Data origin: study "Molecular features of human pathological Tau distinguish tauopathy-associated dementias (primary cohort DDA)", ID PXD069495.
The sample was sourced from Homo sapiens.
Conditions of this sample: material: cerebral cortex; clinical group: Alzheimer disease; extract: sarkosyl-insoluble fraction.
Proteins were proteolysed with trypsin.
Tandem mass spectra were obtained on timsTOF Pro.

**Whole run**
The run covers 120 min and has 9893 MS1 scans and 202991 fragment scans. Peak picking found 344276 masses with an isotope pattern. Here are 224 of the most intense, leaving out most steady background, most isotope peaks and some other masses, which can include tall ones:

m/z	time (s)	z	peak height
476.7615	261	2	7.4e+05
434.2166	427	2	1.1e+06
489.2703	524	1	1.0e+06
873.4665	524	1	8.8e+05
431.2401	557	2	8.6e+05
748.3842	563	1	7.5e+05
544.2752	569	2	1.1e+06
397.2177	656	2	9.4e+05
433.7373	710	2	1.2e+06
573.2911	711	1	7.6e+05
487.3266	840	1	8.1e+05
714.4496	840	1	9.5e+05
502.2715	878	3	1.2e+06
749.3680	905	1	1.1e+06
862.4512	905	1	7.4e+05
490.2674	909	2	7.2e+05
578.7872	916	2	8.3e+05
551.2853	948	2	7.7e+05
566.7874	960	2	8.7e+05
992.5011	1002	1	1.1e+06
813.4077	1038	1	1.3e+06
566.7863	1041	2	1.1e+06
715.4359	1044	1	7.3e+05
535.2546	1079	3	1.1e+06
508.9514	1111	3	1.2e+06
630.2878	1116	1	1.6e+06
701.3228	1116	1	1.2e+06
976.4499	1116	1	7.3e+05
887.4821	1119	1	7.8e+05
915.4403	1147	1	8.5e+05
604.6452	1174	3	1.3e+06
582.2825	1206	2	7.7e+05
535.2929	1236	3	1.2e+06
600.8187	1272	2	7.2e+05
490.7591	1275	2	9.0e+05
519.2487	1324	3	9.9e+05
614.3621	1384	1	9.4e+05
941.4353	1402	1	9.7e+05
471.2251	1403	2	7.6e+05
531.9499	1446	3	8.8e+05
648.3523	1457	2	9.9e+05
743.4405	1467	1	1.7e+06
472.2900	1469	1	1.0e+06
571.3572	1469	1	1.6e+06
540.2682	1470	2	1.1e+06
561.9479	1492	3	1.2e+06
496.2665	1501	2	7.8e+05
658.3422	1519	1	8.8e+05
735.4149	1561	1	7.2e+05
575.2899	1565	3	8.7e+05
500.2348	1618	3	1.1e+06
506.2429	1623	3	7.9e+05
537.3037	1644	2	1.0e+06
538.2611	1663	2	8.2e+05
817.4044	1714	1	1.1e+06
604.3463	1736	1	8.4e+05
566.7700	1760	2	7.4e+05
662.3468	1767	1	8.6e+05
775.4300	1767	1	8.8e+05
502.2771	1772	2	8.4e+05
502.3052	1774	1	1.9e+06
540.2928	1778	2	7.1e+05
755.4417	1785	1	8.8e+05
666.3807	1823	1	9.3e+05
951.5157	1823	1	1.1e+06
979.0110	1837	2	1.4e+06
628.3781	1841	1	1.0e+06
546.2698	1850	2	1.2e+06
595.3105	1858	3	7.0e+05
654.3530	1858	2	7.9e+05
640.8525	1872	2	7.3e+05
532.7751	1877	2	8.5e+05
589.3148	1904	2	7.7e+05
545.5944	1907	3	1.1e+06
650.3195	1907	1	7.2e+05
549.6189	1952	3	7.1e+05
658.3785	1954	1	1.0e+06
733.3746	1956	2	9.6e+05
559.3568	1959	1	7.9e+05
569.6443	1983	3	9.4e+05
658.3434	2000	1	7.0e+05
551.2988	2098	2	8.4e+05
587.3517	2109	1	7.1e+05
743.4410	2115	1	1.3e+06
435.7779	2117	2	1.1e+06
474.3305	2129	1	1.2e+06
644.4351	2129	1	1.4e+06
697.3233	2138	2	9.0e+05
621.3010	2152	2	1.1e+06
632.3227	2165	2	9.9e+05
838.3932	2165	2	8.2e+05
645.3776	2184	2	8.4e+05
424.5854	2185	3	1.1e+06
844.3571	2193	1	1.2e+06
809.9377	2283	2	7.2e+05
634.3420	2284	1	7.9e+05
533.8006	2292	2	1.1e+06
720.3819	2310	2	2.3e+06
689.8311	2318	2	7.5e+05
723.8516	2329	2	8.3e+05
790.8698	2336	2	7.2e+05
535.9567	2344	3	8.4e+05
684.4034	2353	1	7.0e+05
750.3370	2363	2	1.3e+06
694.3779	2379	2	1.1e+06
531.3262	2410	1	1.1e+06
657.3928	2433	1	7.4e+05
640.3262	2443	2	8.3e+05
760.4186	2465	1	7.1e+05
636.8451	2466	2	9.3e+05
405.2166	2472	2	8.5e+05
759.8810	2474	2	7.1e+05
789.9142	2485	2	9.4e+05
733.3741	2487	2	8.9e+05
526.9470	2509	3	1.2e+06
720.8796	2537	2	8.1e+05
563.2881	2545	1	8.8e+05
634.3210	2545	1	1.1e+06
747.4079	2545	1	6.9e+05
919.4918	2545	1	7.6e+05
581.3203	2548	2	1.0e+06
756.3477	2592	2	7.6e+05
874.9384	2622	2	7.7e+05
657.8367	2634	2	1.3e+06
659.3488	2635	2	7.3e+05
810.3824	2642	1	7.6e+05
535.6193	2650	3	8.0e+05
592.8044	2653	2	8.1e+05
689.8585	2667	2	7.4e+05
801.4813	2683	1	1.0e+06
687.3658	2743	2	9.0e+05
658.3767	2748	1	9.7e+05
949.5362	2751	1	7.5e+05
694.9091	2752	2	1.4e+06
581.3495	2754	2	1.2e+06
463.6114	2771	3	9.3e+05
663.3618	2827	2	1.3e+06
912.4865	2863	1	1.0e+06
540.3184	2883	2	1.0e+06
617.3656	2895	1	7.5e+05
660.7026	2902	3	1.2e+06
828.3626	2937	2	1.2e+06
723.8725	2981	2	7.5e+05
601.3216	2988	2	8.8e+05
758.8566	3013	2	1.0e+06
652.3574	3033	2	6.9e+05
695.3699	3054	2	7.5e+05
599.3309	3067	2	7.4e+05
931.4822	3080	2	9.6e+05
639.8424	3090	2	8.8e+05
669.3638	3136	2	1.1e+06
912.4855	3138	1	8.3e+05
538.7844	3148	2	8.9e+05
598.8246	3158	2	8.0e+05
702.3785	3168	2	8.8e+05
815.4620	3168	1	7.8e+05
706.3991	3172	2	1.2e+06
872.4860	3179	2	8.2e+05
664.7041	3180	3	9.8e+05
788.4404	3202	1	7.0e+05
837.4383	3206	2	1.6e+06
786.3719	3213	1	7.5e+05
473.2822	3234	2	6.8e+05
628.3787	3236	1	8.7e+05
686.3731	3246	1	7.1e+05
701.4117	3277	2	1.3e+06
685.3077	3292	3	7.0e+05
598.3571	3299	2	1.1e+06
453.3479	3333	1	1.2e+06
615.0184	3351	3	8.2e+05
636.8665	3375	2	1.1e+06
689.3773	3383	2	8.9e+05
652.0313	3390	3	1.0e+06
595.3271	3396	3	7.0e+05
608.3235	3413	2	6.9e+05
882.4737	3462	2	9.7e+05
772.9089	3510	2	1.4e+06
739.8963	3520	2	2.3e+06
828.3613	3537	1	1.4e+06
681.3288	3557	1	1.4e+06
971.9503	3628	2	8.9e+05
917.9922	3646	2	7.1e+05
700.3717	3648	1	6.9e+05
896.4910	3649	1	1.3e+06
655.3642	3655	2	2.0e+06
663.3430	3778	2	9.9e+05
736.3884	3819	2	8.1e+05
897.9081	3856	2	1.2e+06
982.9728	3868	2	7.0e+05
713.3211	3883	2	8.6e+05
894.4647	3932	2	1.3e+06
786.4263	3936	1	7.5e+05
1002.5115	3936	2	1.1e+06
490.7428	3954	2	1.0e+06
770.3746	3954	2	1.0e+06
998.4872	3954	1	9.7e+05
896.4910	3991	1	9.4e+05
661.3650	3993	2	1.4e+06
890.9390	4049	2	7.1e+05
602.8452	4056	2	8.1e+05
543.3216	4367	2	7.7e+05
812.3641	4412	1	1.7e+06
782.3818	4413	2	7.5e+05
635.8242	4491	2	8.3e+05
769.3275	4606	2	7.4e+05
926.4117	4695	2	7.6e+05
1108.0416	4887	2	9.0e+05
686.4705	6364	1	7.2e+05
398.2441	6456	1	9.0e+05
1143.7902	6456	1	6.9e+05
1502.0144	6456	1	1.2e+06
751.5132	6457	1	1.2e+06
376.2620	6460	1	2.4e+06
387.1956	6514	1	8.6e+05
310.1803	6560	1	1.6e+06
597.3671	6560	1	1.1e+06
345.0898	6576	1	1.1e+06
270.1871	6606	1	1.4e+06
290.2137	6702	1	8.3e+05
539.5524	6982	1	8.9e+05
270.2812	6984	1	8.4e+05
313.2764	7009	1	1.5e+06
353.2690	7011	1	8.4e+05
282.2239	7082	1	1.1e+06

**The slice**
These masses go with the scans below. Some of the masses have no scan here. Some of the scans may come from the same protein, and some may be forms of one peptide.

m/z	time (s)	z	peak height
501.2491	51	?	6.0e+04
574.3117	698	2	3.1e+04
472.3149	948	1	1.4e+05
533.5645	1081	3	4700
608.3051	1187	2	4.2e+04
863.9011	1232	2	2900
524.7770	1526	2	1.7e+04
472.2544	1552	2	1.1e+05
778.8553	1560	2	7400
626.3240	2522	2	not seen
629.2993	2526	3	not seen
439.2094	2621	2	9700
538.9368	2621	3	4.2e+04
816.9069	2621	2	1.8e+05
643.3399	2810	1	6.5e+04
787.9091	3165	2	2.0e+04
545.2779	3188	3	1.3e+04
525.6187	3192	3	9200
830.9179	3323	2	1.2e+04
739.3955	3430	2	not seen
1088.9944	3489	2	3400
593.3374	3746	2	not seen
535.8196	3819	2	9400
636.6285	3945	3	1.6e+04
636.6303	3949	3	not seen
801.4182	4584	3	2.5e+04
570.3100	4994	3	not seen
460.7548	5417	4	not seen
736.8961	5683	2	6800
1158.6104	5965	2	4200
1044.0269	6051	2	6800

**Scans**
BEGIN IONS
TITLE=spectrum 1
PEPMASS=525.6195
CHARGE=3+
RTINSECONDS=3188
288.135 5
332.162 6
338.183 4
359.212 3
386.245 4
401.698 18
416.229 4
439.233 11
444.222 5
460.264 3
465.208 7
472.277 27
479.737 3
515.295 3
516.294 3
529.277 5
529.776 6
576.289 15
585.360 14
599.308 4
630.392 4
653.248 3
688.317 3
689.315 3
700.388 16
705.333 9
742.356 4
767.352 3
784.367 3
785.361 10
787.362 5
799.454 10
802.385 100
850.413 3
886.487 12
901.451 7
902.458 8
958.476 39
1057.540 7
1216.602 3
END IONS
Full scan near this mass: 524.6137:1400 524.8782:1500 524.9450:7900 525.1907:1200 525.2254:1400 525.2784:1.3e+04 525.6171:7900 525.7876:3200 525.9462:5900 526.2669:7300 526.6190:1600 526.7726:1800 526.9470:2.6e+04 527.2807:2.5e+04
Labelled peaks: y2 (338.183); y3 (439.233); y4 (576.289); y5 (705.333); y6 (802.385); y6++ (401.698); y7 (901.451); y8 (958.476); y8++ (479.737); y9 (1057.540); y9++ (529.277); y6-H2O (784.367); y6-NH3 (785.361); y11-H2O++ (599.308); int. PEHT (465.208); y9++ isotope (529.776)
Sequence: VLFGTVGVPEHTYR
Confidence in the match: very high

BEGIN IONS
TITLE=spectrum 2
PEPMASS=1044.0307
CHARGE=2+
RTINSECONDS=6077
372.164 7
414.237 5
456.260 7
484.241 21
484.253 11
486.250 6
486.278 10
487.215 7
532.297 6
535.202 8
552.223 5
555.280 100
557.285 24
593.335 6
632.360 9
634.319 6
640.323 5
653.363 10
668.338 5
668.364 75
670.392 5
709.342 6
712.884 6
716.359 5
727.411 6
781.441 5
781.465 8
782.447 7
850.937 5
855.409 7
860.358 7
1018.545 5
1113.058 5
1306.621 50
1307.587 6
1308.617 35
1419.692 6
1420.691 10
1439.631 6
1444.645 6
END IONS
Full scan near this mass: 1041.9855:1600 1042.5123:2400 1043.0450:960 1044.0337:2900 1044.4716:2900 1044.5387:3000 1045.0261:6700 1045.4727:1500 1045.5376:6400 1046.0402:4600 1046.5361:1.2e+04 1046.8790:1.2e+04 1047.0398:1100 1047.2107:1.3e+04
Labelled peaks: y11 (1306.621); y12 (1419.692); b5 (484.253); b6 (555.280); b7 (668.364); b8 (781.465); y12 isotope (1420.691)
Sequence: QLNGAALIQQKTDEAPDFK
Confidence in the match: low

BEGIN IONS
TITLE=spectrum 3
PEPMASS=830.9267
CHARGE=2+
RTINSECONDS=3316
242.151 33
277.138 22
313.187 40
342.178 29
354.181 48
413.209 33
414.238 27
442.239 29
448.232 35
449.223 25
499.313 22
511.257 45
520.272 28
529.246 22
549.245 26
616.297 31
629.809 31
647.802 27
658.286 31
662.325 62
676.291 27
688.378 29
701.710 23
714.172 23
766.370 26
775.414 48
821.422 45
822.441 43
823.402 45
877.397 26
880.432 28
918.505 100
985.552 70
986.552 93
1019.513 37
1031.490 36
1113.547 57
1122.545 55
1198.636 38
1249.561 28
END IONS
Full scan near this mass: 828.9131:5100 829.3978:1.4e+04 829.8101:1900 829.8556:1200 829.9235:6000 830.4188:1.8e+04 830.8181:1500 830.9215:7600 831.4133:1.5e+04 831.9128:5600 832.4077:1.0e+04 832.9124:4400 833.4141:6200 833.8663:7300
Labelled peaks: y4 (549.245); y5 (662.325); y6 (775.414); y8 (985.552); b3 (242.151); b4 (313.187); b7 (676.291); b6-H2O (511.257); b7-H2O (658.286); b9-CH4SO (822.441)
Sequence: VAAAESM[Oxidation]PLLLEC[Propionamide]AR
Confidence in the match: high

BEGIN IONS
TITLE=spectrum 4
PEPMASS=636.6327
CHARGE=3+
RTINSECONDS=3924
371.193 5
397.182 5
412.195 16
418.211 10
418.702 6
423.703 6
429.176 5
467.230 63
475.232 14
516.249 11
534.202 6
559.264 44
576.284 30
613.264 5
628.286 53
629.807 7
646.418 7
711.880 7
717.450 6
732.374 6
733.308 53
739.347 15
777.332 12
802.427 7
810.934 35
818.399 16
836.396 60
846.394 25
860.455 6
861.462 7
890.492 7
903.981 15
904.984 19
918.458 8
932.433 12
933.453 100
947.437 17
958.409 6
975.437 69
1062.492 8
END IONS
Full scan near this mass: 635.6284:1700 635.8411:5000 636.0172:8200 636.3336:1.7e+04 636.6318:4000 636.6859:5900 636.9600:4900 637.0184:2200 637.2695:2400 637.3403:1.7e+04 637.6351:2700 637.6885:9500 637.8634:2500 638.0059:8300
Labelled peaks: y3 (418.211); y4 (475.232); y7 (732.374); y9 (933.453); y9++ (467.230); b9 (975.437); b9-NH3 (958.409); a9 (947.437)
Sequence: NC[Propionamide]LGTSEAQSNLSGGENR
Confidence in the match: high

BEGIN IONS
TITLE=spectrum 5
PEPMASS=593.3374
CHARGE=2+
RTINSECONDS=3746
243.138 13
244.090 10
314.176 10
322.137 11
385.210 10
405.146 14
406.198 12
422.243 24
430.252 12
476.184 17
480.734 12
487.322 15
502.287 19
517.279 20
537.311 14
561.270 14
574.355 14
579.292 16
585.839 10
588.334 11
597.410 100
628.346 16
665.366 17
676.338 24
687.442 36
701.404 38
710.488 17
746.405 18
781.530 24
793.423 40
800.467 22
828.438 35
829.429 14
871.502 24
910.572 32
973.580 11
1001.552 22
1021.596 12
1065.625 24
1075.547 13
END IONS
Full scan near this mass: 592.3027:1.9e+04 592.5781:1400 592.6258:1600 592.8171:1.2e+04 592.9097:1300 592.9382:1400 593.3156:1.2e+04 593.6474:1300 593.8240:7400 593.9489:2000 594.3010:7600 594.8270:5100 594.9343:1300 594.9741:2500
Labelled peaks: y5 (597.410); y6 (710.488); y7 (781.530); y8 (910.572); b3 (405.146); b4 (476.184)
Sequence: C[Propionamide]TEALPLLVR
Confidence in the match: moderate

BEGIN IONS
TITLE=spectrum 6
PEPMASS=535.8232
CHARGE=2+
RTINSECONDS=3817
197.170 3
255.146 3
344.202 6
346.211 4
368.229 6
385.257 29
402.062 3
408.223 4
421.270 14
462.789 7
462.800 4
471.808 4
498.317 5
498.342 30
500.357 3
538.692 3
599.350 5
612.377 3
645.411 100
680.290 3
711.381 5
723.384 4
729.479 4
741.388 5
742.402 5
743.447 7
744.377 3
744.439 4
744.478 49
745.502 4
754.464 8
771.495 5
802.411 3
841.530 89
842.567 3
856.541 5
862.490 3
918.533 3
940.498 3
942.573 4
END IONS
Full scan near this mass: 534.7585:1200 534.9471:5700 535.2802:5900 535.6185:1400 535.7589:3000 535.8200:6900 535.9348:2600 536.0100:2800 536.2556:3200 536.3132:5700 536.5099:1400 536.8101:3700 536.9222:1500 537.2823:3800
Labelled peaks: y3 (385.257); y4 (498.342); y5 (645.411); y6 (744.478); y7 (841.530); y7++ (421.270); y8 (942.573); y3-NH3 (368.229); y8-H2O++ (462.789); b5-H2O (408.223)
Sequence: GATPVFIPLR
Confidence in the match: very high

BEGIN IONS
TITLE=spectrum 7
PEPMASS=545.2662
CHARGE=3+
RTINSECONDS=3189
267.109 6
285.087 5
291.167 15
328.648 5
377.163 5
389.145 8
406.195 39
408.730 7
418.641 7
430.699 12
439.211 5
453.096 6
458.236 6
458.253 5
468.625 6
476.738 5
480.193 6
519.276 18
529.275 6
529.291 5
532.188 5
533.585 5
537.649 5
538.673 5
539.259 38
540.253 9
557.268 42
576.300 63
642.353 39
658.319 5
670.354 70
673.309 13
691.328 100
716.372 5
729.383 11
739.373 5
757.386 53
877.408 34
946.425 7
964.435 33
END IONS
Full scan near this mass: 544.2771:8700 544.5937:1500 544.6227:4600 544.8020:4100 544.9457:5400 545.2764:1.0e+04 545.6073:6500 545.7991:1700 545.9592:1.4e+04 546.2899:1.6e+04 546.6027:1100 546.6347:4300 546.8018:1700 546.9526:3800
Labelled peaks: y3 (291.167); y4 (406.195); y5 (519.276); y6 (576.300); y7 (691.328); y8 (877.408); y8++ (439.211); y9 (964.435); b5 (557.268); b6 (670.354); b7 (757.386); y9-H2O (946.425); b7-H2O (739.373); a5 (529.275); int. SWD (389.145)
Sequence: N[Deamidated]RPTSISWDGLDSGK
Confidence in the match: high

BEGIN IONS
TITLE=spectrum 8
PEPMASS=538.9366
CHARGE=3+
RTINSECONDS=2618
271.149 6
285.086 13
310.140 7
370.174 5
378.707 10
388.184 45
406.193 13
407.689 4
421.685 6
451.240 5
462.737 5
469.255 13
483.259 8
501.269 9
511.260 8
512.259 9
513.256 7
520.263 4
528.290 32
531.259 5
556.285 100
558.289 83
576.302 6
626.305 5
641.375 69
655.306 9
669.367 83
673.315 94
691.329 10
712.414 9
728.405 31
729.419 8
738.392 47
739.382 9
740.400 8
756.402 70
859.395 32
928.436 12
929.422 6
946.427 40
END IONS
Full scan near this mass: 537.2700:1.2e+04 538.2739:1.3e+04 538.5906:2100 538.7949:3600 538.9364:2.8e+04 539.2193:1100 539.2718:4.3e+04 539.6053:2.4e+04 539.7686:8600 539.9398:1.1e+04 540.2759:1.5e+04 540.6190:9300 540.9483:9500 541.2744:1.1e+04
Labelled peaks: no assignments
Sequence: not identified

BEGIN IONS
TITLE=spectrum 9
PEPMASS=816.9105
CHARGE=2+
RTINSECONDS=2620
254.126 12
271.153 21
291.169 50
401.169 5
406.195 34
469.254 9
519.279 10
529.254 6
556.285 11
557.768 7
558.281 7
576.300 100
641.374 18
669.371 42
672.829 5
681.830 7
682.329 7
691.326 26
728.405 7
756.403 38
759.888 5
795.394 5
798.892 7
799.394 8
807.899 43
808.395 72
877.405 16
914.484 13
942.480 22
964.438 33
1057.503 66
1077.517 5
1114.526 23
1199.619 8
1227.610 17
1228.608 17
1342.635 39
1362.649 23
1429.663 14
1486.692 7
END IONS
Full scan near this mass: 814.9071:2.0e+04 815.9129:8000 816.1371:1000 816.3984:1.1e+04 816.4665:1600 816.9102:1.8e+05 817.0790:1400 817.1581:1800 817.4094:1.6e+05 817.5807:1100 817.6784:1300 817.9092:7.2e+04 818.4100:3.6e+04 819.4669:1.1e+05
Against scan 7, the neutral mass is about 0.97 Da lighter. The peaks in common include scan 7's y3, y4, y5, y6, y7, y8 and y9. Shifted by that mass: that scan's b5 to 556.285, b6 to 669.371, b7 to 756.403.
Labelled peaks: y3 (291.169); y4 (406.195); y5 (519.279); y6 (576.300); y7 (691.326); y8 (877.405); y9 (964.438); y10 (1077.517); y13 (1362.649); y13++ (681.830); y14++ (759.888); b2 (271.153); b4 (469.254); b5 (556.285); b6 (669.371); b7 (756.403); b8 (942.480); b9 (1057.503); b9++ (529.254); b10 (1114.526); b10++ (557.768); b11 (1227.610); b12 (1342.635); b13 (1429.663); b14 (1486.692); y6-H2O (558.281); y13-H2O++ (672.829); b2-NH3 (254.126); a6 (641.374); a7 (728.405); a8 (914.484); a11 (1199.619); parent-H2O++ (807.899); parent-NH3++ (808.395); int. DGLD (401.169); y13++ isotope (682.329); b11 isotope (1228.608)
Sequence: NRPTSISWDGLDSGK
Confidence in the match: very high

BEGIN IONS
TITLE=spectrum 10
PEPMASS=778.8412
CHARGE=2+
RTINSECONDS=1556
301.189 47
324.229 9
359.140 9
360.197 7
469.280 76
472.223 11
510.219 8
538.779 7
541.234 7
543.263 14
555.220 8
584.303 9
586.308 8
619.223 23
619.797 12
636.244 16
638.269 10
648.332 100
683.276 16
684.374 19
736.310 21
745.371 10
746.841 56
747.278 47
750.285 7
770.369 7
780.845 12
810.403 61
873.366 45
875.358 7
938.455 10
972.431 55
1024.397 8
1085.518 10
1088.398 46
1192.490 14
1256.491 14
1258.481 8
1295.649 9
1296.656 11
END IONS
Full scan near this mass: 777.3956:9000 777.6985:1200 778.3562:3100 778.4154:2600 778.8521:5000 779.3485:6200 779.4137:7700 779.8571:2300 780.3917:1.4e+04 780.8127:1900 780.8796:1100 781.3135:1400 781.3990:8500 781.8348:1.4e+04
Labelled peaks: y3 (301.189); y5 (469.280); y6 (584.303); y8 (810.403); y9 (938.455); y11++ (619.797); b4 (619.223); b5 (747.278); b8 (1088.398); b10 (1256.491); b4-CH4SO (555.220); b5-CH4SO (683.276); b10-CH4SO (1192.490); parent-CH4SO++ (746.841); int. PEDPA (510.219)
Sequence: [Acetyl]-M[Oxidation]EYHQPEDPAPGK
Confidence in the match: very high
Looks chimeric with: SC[Propionamide]PIIVHC[Propionamide]SDGAGR (2+), giving b3 (359.140); b4 (472.223); b6 (684.374); y7 (736.310); y8 (873.366); y9 (972.431); y10 (1085.518); y12 (1295.649)

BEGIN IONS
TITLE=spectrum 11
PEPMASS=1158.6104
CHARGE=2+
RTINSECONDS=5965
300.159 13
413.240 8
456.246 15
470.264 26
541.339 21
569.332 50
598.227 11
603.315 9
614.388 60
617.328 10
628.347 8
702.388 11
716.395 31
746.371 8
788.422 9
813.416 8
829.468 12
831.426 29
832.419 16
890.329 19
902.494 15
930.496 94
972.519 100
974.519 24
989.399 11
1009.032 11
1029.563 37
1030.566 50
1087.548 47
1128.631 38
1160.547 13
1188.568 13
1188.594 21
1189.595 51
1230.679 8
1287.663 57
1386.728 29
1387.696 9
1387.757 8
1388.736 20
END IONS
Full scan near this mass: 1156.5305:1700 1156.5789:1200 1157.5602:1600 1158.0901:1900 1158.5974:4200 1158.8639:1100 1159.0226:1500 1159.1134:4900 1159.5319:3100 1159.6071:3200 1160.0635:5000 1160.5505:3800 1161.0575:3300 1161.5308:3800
Labelled peaks: y6 (614.388); y9 (972.519); y10 (1087.548); y11 (1188.594); y12 (1287.663); y13 (1386.728); y19++ (1009.032); b3 (300.159); b4 (413.240); b5 (470.264); b6 (569.332); b7 (716.395); b8 (831.426); b9 (930.496); b10 (1029.563); b11 (1128.631); b8-H2O (813.416); a6 (541.339); a9 (902.494)
Sequence: DIALGVFDVVVTDPSC[Propionamide]PASVLK
Confidence in the match: very high

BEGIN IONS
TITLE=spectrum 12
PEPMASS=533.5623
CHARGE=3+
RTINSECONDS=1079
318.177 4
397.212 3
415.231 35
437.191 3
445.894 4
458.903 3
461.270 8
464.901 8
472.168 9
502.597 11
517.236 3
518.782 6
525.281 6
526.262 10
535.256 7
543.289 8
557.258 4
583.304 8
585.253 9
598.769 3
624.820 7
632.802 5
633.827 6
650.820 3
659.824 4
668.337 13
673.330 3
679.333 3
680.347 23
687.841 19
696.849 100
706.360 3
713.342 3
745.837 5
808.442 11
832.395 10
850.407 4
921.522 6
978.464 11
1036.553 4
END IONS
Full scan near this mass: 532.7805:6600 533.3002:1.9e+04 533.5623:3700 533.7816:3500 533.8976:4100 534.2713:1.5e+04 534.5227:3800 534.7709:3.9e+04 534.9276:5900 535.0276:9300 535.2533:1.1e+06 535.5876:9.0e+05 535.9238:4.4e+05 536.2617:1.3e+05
Labelled peaks: y4 (437.191); y9++ (517.236); y10++ (598.769)
Sequence: DEGTYTC[Propionamide]ALHHSGH
Confidence in the match: low

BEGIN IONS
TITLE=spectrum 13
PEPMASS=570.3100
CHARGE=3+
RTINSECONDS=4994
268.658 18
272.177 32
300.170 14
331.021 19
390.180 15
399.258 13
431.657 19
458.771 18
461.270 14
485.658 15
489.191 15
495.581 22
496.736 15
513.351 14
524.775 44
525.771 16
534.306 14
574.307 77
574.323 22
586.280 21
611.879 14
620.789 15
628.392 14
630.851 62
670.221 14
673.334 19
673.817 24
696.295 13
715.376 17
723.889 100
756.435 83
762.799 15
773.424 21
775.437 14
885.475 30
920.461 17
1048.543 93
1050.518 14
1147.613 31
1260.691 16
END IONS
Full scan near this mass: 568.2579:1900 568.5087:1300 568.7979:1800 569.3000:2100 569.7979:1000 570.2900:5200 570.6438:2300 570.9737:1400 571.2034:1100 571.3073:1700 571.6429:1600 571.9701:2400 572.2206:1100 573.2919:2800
Labelled peaks: y4 (513.351); y6 (756.435); y7 (885.475); y8 (1048.543); y8++ (524.775); y9 (1147.613); y9++ (574.307); y10 (1260.691); y10++ (630.851); y11++ (723.889); y12++ (773.424); y11-NH3++ (715.376); int. WL-CO (272.177); int. WL (300.170)
Sequence: YVWLVYEQDRPLK
Confidence in the match: very high

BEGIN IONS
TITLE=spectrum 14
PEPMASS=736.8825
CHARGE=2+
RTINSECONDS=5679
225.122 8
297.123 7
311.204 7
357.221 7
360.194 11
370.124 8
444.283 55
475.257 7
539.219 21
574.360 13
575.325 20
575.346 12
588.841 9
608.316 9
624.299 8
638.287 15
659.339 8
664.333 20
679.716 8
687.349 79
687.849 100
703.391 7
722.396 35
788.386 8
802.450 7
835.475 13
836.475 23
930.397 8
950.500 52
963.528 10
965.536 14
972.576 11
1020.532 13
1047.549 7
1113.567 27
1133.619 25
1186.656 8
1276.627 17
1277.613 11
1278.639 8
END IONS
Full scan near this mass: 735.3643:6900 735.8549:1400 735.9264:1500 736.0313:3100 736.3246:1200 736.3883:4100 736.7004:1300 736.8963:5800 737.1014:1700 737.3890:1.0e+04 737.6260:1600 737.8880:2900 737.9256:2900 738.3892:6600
Labelled peaks: y4 (444.283); y5 (575.325); y6 (722.396); y7 (835.475); y8 (950.500); y9 (1113.567); y10 (1276.627); y11++ (687.349); b3 (360.194); b5 (638.287); int. PYYD (539.219); y11++ isotope (687.849)
Sequence: VPYYDLFMPSLK
Confidence in the match: moderate
Competing matches: VPYYDIFMPSLK (very low)
The sequence fits with Ile and with Leu.

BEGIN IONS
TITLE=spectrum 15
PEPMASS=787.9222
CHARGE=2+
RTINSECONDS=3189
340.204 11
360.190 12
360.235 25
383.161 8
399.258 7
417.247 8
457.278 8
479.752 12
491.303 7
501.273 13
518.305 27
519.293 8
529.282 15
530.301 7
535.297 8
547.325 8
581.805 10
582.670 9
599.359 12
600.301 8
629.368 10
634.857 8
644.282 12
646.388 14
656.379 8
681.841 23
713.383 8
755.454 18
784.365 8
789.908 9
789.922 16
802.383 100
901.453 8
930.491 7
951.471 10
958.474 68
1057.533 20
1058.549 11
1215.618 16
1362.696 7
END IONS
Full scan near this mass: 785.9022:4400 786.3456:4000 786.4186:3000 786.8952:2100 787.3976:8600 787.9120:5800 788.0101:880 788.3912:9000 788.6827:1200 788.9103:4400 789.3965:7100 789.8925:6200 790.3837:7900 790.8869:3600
Same neutral mass as scan 1, at another charge and at about the same time. Shared peaks include that scan's y6, y7, y8, y9 and y9++.
Labelled peaks: y6 (802.383); y7 (901.453); y8 (958.474); y9 (1057.533); y9++ (529.282); y11 (1215.618); y12 (1362.696); y12++ (681.841); b3 (360.235); b4 (417.247); b5 (518.305); y6-H2O (784.365); b6-H2O (599.359); b7-H2O (656.379); b8-H2O (755.454)
Sequence: VLFGTVGVPEHTYR
Confidence in the match: very high

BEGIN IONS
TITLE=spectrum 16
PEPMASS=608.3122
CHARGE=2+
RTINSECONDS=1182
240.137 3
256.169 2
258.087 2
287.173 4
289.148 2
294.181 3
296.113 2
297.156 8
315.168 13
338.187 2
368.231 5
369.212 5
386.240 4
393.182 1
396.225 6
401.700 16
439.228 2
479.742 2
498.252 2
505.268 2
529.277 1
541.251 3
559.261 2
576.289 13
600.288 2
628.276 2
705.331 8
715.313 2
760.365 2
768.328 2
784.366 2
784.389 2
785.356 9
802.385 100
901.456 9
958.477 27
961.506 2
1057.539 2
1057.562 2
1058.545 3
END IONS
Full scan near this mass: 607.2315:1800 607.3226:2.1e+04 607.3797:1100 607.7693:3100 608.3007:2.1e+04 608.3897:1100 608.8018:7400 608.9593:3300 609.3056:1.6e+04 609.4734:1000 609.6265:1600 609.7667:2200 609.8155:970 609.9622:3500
Against scan 15, the neutral mass is about 359.22 Da lighter. Shared peaks include that scan's y6, y7, y8, y9 and y9++.
Labelled peaks: y2 (338.187); y3 (439.228); y4 (576.289); y5 (705.331); y6 (802.385); y6++ (401.700); y7 (901.456); y8 (958.477); y8++ (479.742); y9 (1057.539); y9++ (529.277); b4 (315.168); y4-NH3 (559.261); y6-H2O (784.366); y6-NH3 (785.356); y6-NH3++ (393.182); b3-H2O (240.137); b4-H2O (297.156); b5-H2O (396.225); a4 (287.173); int. VGV (256.169); int. PEHTY (628.276); y9 isotope (1058.545)
Sequence: GTVGVPEHTYR
Confidence in the match: very high

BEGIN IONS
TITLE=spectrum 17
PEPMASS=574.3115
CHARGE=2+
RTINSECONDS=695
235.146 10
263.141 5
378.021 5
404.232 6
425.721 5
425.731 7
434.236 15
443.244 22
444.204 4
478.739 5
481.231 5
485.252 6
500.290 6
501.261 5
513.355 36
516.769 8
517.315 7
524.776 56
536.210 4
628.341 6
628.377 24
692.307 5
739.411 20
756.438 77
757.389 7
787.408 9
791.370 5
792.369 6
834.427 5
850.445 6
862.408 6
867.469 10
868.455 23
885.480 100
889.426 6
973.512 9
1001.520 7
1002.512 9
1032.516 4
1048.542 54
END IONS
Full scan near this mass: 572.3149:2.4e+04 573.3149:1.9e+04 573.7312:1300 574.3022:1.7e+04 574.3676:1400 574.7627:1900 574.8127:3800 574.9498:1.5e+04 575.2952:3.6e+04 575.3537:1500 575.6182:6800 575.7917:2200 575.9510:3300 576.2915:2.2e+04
Relative to scan 13, this peptide measures about 561.30 Da lighter. The peaks in common include scan 13's y4, y6, y7, y8 and y8++. Shifted by that mass, divided by the ion's charge: that scan's y11++ to 443.244 (y7++ here).
Labelled peaks: y4 (513.355); y5 (628.377); y6 (756.438); y7 (885.480); y7++ (443.244); y8 (1048.542); y8++ (524.776); b2 (263.141); b6 (791.370); b8 (1001.520); b8++ (501.261); y6-NH3 (739.411); y7-H2O (867.469); y7-NH3 (868.455); y7-H2O++ (434.236); a2 (235.146); a8 (973.512)
Sequence: VYEQDRPLK
Confidence in the match: very high

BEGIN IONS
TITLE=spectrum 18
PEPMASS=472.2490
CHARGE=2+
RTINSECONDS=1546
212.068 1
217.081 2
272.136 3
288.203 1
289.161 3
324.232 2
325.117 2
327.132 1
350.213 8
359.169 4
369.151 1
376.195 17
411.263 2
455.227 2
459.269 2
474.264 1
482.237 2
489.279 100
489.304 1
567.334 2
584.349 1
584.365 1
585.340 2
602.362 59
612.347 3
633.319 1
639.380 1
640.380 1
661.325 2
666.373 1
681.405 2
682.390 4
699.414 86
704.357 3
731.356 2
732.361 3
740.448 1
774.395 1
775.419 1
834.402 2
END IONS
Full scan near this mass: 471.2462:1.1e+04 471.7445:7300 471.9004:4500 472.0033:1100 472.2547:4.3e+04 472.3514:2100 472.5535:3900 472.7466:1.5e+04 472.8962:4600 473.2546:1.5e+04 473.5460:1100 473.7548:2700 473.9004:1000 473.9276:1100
Labelled peaks: y2 (289.161); y3 (376.195); y4 (489.279); y5 (602.362); y6 (699.414); y6++ (350.213); y2-NH3 (272.136); y3-NH3 (359.169); y5-H2O (584.349); y5-NH3 (585.340); y6-H2O (681.405); y6-NH3 (682.390); a2 (217.081); int. PILS (411.263)
Sequence: DEPILSNR
Confidence in the match: very high

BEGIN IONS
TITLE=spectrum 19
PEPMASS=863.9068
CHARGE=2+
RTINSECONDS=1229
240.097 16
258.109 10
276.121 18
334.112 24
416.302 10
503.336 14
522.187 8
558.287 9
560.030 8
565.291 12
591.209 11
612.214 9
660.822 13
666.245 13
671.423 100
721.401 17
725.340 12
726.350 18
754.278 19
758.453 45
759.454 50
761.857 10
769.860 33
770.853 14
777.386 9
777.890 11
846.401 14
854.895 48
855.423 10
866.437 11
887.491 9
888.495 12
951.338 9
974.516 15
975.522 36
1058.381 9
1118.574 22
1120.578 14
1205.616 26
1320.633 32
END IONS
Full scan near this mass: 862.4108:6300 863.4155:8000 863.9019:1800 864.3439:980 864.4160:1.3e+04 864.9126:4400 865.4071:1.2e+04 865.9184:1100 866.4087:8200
Labelled peaks: y3 (416.302); y4 (503.336); y6 (671.423); y7 (758.453); y8 (887.491); y9 (974.516); y11 (1118.574); y12 (1205.616); y13 (1320.633); y13++ (660.822); y14++ (726.350); y15++ (769.860); b3 (276.121); b5 (522.187); b7 (666.245); b3-H2O (258.109); b6-H2O (591.209); b10-H2O (951.338); parent-H2O++ (854.895)
Sequence: STSMDSGSSESPASLKR
Confidence in the match: very high

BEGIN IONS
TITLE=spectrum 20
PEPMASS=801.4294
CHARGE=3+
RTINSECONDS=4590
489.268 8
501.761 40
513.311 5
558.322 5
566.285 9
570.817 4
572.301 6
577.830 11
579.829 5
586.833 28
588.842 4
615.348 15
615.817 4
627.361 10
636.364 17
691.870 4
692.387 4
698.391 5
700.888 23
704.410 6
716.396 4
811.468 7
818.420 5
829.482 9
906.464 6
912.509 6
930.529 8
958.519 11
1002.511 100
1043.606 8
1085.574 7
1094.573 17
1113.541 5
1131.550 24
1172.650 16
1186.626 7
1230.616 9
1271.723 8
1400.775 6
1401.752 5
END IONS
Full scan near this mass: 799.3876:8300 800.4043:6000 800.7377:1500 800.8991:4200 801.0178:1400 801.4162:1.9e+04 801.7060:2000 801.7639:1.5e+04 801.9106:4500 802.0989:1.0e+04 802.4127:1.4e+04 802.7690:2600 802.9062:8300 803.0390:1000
Labelled peaks: y11 (1172.650); y11++ (586.833); y12 (1271.723); y12++ (636.364); y20++ (1002.511); b12 (1131.550); b13 (1230.616); y11-H2O++ (577.830); y12-H2O++ (627.361); y13-H2O (1400.775); y13-NH3 (1401.752); y13-H2O++ (700.888); b12-H2O (1113.541)
Sequence: LVSVASTGTPAM[Oxidation]VDANNGLVTKLK
Confidence in the match: low

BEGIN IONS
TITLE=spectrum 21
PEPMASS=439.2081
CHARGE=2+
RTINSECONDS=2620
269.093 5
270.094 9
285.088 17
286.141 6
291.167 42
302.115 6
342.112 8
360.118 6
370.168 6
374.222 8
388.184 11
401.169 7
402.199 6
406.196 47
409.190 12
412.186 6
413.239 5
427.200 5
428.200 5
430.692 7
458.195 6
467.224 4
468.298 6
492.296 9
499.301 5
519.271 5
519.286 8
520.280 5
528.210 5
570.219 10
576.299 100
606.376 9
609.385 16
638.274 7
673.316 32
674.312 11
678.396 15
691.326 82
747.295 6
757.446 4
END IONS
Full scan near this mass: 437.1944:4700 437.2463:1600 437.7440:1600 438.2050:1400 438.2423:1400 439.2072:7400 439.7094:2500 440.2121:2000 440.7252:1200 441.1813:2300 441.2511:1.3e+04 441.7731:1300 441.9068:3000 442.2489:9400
Against scan 9, the neutral mass is about 755.40 Da lighter. The two peak together, so the shorter may have broken off the longer in the ion source. The peaks in common include that scan's y3, y4, y5, y6 and y7.
Labelled peaks: y3 (291.167); y4 (406.196); y5 (519.271); y6 (576.299); y7 (691.326); b2 (302.115); y4-H2O (388.184); y7-H2O (673.316); y7-NH3 (674.312); parent-NH3++ (430.692); int. DGL (286.141); int. DGLD (401.169)
Sequence: WDGLDSGK
Confidence in the match: very high

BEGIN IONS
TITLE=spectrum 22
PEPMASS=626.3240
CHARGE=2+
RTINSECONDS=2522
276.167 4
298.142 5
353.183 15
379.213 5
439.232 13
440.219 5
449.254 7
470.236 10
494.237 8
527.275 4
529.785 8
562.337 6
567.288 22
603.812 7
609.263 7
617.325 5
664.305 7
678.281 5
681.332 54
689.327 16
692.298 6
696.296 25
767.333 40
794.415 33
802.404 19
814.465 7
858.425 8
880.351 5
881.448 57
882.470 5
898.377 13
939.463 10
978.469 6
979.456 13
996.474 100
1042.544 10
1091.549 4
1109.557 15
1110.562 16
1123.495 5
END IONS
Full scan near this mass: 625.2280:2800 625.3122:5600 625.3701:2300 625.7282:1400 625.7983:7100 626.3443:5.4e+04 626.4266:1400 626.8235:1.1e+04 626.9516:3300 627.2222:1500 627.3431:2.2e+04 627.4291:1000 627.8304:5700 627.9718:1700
Labelled peaks: y2 (276.167); y3 (439.232); y4 (567.288); y5 (681.332); y6 (794.415); y7 (881.448); y8 (996.474); y9 (1109.557); y5-NH3 (664.305); y8-H2O (978.469); y8-NH3 (979.456); y9-H2O (1091.549); b4-H2O (353.183); y9 isotope (1110.562)
Sequence: AAIDSLNQYTR
Confidence in the match: very high

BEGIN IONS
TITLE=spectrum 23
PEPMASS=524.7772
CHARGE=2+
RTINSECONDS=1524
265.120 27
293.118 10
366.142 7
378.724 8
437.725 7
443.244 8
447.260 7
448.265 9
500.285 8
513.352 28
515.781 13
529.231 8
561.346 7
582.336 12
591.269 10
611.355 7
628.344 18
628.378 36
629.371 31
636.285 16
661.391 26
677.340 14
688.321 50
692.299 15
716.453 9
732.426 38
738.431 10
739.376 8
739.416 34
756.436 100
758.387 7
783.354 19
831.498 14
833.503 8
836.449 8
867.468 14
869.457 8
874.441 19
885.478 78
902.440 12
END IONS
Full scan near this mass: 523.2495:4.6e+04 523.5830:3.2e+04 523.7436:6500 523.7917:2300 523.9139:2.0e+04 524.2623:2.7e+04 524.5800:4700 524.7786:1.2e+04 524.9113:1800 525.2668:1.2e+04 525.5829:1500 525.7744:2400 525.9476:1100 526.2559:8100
Relative to scan 17, this peptide measures about 99.07 Da lighter. Recurring here: scan 17's y4, y5, y6, y7 and y7++. Moved by the same mass: that scan's b6 to 692.299 (b5 here), b8 to 902.440 (b7 here).
Labelled peaks: y4 (513.352); y5 (628.378); y6 (756.436); y6++ (378.724); y7 (885.478); y7++ (443.244); b2 (293.118); b5 (692.299); b7 (902.440); y5-NH3 (611.355); y6-H2O (738.431); y6-NH3 (739.416); y7-H2O (867.468); a2 (265.120); a7 (874.441)
Sequence: YEQDRPLK
Confidence in the match: very high

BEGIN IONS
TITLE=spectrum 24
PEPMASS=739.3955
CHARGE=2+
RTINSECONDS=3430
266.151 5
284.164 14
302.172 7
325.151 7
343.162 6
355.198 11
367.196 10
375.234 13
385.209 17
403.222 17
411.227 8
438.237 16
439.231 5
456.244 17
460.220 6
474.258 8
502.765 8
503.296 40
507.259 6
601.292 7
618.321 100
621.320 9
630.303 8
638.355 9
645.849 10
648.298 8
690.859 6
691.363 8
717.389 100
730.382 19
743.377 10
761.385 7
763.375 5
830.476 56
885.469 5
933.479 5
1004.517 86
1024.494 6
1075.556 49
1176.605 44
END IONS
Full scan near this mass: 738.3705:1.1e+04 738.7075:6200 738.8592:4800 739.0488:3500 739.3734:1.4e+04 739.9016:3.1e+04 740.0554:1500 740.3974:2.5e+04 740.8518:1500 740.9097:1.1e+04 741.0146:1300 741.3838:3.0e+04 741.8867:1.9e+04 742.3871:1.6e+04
Labelled peaks: y3 (375.234); y4 (503.296); y5 (618.321); y6 (717.389); y7 (830.476); y8 (1004.517); y8++ (502.765); y9 (1075.556); y10 (1176.605); b3 (302.172); b4 (403.222); b5 (474.258); b6 (648.298); b7 (761.385); y5-NH3 (601.292); b3-H2O (284.164); b4-H2O (385.209); b5-H2O (456.244); b6-H2O (630.303); b7-H2O (743.377); parent-H2O++ (730.382); int. VDQ (343.162); int. LTAC[Propionamide] (460.220)
Sequence: TSLTAC[Propionamide]LVDQSLR
Confidence in the match: very high

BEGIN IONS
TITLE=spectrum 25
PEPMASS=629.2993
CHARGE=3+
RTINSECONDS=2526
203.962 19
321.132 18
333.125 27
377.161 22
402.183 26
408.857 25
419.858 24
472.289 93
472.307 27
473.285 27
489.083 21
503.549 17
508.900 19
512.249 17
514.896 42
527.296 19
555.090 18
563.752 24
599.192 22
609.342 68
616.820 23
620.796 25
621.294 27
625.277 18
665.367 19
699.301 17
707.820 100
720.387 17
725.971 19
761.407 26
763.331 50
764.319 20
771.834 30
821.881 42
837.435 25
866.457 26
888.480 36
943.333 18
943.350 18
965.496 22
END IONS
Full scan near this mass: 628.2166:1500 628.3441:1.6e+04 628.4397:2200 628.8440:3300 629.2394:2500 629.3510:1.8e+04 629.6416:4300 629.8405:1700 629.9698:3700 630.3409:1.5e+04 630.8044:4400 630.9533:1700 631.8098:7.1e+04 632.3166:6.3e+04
Labelled peaks: y4 (472.289); y5 (609.342); y7 (866.457); y10++ (620.796); y11++ (707.820); y12++ (771.834); y6-H2O (720.387); y11-NH3++ (699.301); y12-NH3++ (763.331); int. VQC[Propionamide] (402.183); y10++ isotope (621.294)
Sequence: MLVQC[Propionamide]MQDQEHPSIR
Confidence in the match: high

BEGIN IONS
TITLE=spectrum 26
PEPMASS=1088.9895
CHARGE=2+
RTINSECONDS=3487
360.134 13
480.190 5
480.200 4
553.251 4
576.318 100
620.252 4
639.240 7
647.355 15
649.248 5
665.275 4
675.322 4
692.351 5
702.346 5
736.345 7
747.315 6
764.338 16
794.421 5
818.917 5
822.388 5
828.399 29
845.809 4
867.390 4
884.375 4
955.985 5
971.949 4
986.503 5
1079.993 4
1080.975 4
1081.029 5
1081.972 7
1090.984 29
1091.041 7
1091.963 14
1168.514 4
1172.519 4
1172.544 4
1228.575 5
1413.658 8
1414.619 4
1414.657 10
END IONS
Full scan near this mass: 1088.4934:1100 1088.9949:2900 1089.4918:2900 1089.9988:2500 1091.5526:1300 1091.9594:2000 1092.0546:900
Labelled peaks: y5 (576.318); y6 (647.355); y7 (794.421); y11 (1228.575); y13 (1413.658); y18++ (971.949); b4 (480.190); b6 (665.275); b7 (764.338); b7-NH3 (747.315); a7 (736.345); parent-H2O++ (1079.993); int. AC[Propionamide]N (360.134); y13 isotope (1414.657)
Sequence: YAAC[Propionamide]NAVGQM[Oxidation]ATDFAPGFQK
Confidence in the match: high

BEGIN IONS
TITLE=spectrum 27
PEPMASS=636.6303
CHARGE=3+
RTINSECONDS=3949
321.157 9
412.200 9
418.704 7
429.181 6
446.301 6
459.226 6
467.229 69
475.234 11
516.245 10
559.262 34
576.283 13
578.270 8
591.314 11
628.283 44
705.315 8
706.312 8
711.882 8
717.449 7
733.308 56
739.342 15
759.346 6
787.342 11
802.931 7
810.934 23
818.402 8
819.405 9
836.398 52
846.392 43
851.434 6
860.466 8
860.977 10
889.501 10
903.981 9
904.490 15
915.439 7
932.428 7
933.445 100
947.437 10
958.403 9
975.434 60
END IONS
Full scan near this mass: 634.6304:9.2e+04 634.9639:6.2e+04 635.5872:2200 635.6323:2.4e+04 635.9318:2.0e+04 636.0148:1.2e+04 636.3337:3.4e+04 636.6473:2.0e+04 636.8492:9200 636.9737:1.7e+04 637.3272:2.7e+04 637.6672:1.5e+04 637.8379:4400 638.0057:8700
The same precursor as scan 4 and at about the same time. The peaks in common include scan 4's b9, y4, y9 and y9++.
Labelled peaks: y4 (475.234); y9 (933.445); y9++ (467.229); b9 (975.434); y9-H2O (915.439); b9-NH3 (958.403); a9 (947.437)
Sequence: NC[Propionamide]LGTSEAQSNLSGGENR
Confidence in the match: low

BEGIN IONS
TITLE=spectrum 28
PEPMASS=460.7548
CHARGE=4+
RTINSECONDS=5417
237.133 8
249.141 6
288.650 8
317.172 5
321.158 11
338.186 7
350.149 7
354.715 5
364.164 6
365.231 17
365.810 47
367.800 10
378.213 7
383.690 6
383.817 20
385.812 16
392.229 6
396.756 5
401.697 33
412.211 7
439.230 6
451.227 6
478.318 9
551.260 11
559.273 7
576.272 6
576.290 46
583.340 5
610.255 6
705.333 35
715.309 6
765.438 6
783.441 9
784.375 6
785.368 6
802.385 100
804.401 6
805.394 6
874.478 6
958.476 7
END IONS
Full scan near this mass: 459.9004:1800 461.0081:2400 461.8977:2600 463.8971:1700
Compared with scan 1, this peptide measures about 265.15 Da heavier. Recurring here: scan 1's y2, y3, y4, y5, y6, y6++ and y8.
Labelled peaks: y2 (338.186); y3 (439.230); y4 (576.290); y4++ (288.650); y5 (705.333); y6 (802.385); y6++ (401.697); y7++ (451.227); y8 (958.476); b3 (365.231); b4 (478.318); b7 (783.441); b7++ (392.229); y2-NH3 (321.158); y4-NH3 (559.273); y6-H2O (784.375); y6-NH3 (785.368); b7-H2O (765.438); int. HV (237.133); int. PEH (364.164)
Sequence: KHVLFGTVGVPEHTYR
Confidence in the match: very high

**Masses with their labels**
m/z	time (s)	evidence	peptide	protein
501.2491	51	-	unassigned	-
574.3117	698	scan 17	VYEQDRPLK	PEBP1
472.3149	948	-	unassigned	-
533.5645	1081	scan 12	DEGTYTC[Propionamide]ALHHSGH (uncertain)	THY1, if the peptide is right
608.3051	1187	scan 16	GTVGVPEHTYR	THY1
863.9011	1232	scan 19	STSMDSGSSESPASLKR	ITSN1
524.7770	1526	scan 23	YEQDRPLK	PEBP1
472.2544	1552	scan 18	DEPILSNR	PEBP1
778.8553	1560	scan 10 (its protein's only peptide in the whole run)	[Acetyl]-M[Oxidation]EYHQPEDPAPGK	MINDY1 (rests on one peptide)
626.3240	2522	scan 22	AAIDSLNQYTR	KYAT3
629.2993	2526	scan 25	MLVQC[Propionamide]MQDQEHPSIR	IPO5
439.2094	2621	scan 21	WDGLDSGK	PEBP1
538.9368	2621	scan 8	unassigned	-
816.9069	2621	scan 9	NRPTSISWDGLDSGK	PEBP1
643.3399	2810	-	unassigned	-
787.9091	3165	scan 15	VLFGTVGVPEHTYR	THY1
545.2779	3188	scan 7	N[Deamidated]RPTSISWDGLDSGK	PEBP1
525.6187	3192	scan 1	VLFGTVGVPEHTYR	THY1
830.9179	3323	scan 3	VAAAESM[Oxidation]PLLLEC[Propionamide]AR	IPO5
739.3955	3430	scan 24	TSLTAC[Propionamide]LVDQSLR	THY1
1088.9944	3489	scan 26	YAAC[Propionamide]NAVGQM[Oxidation]ATDFAPGFQK	IPO5
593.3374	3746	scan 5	C[Propionamide]TEALPLLVR (uncertain)	IPO5, if the peptide is right
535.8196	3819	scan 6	GATPVFIPLR	KYAT3
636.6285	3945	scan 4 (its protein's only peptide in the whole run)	NC[Propionamide]LGTSEAQSNLSGGENR	GRHL2 (rests on one peptide)
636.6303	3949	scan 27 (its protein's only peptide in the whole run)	NC[Propionamide]LGTSEAQSNLSGGENR (uncertain)	GRHL2, if the peptide is right (rests on one peptide)
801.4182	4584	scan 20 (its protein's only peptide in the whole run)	LVSVASTGTPAM[Oxidation]VDANNGLVTKLK (uncertain)	GTF2IRD2 (or a close relative), if the peptide is right (rests on one peptide)
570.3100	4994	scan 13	YVWLVYEQDRPLK	PEBP1
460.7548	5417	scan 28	KHVLFGTVGVPEHTYR	THY1
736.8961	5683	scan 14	VPYYDLFMPSLK (I or L uncertain)	IPO5 (or a close relative)
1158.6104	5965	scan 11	DIALGVFDVVVTDPSC[Propionamide]PASVLK	TP53BP1
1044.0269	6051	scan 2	QLNGAALIQQKTDEAPDFK (uncertain)	ITSN1, if the peptide is right

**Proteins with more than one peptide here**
- Scans 1, 15, 16, 24 and 28: 4 peptides of Thy-1 membrane glycoprotein (THY1, P04216). These scans cover residues 23-35 and 60-75 of its 161 residues. Scan 12 may belong here too.
- Scans 3, 14, 25 and 26: 4 peptides of Importin-5 (IPO5, O00410). These scans cover residues 176-190, 417-436, 528-539 and 721-735 of its 1097 residues. 1 of the peptides could also come from a close relative. Scan 5 may belong here too.
- Scans 6 and 22: 2 peptides of Kynurenine--oxoglutarate transaminase 3 (KYAT3, Q6YP21). These scans cover residues 89-99 and 170-179 of its 454 residues.
- Scans 7, 9, 13, 17, 18, 21 and 23: 6 peptides of Phosphatidylethanolamine-binding protein 1 (PEBP1, P30086). These scans cover residues 48-62, 120-132 and 134-141 of its 187 residues.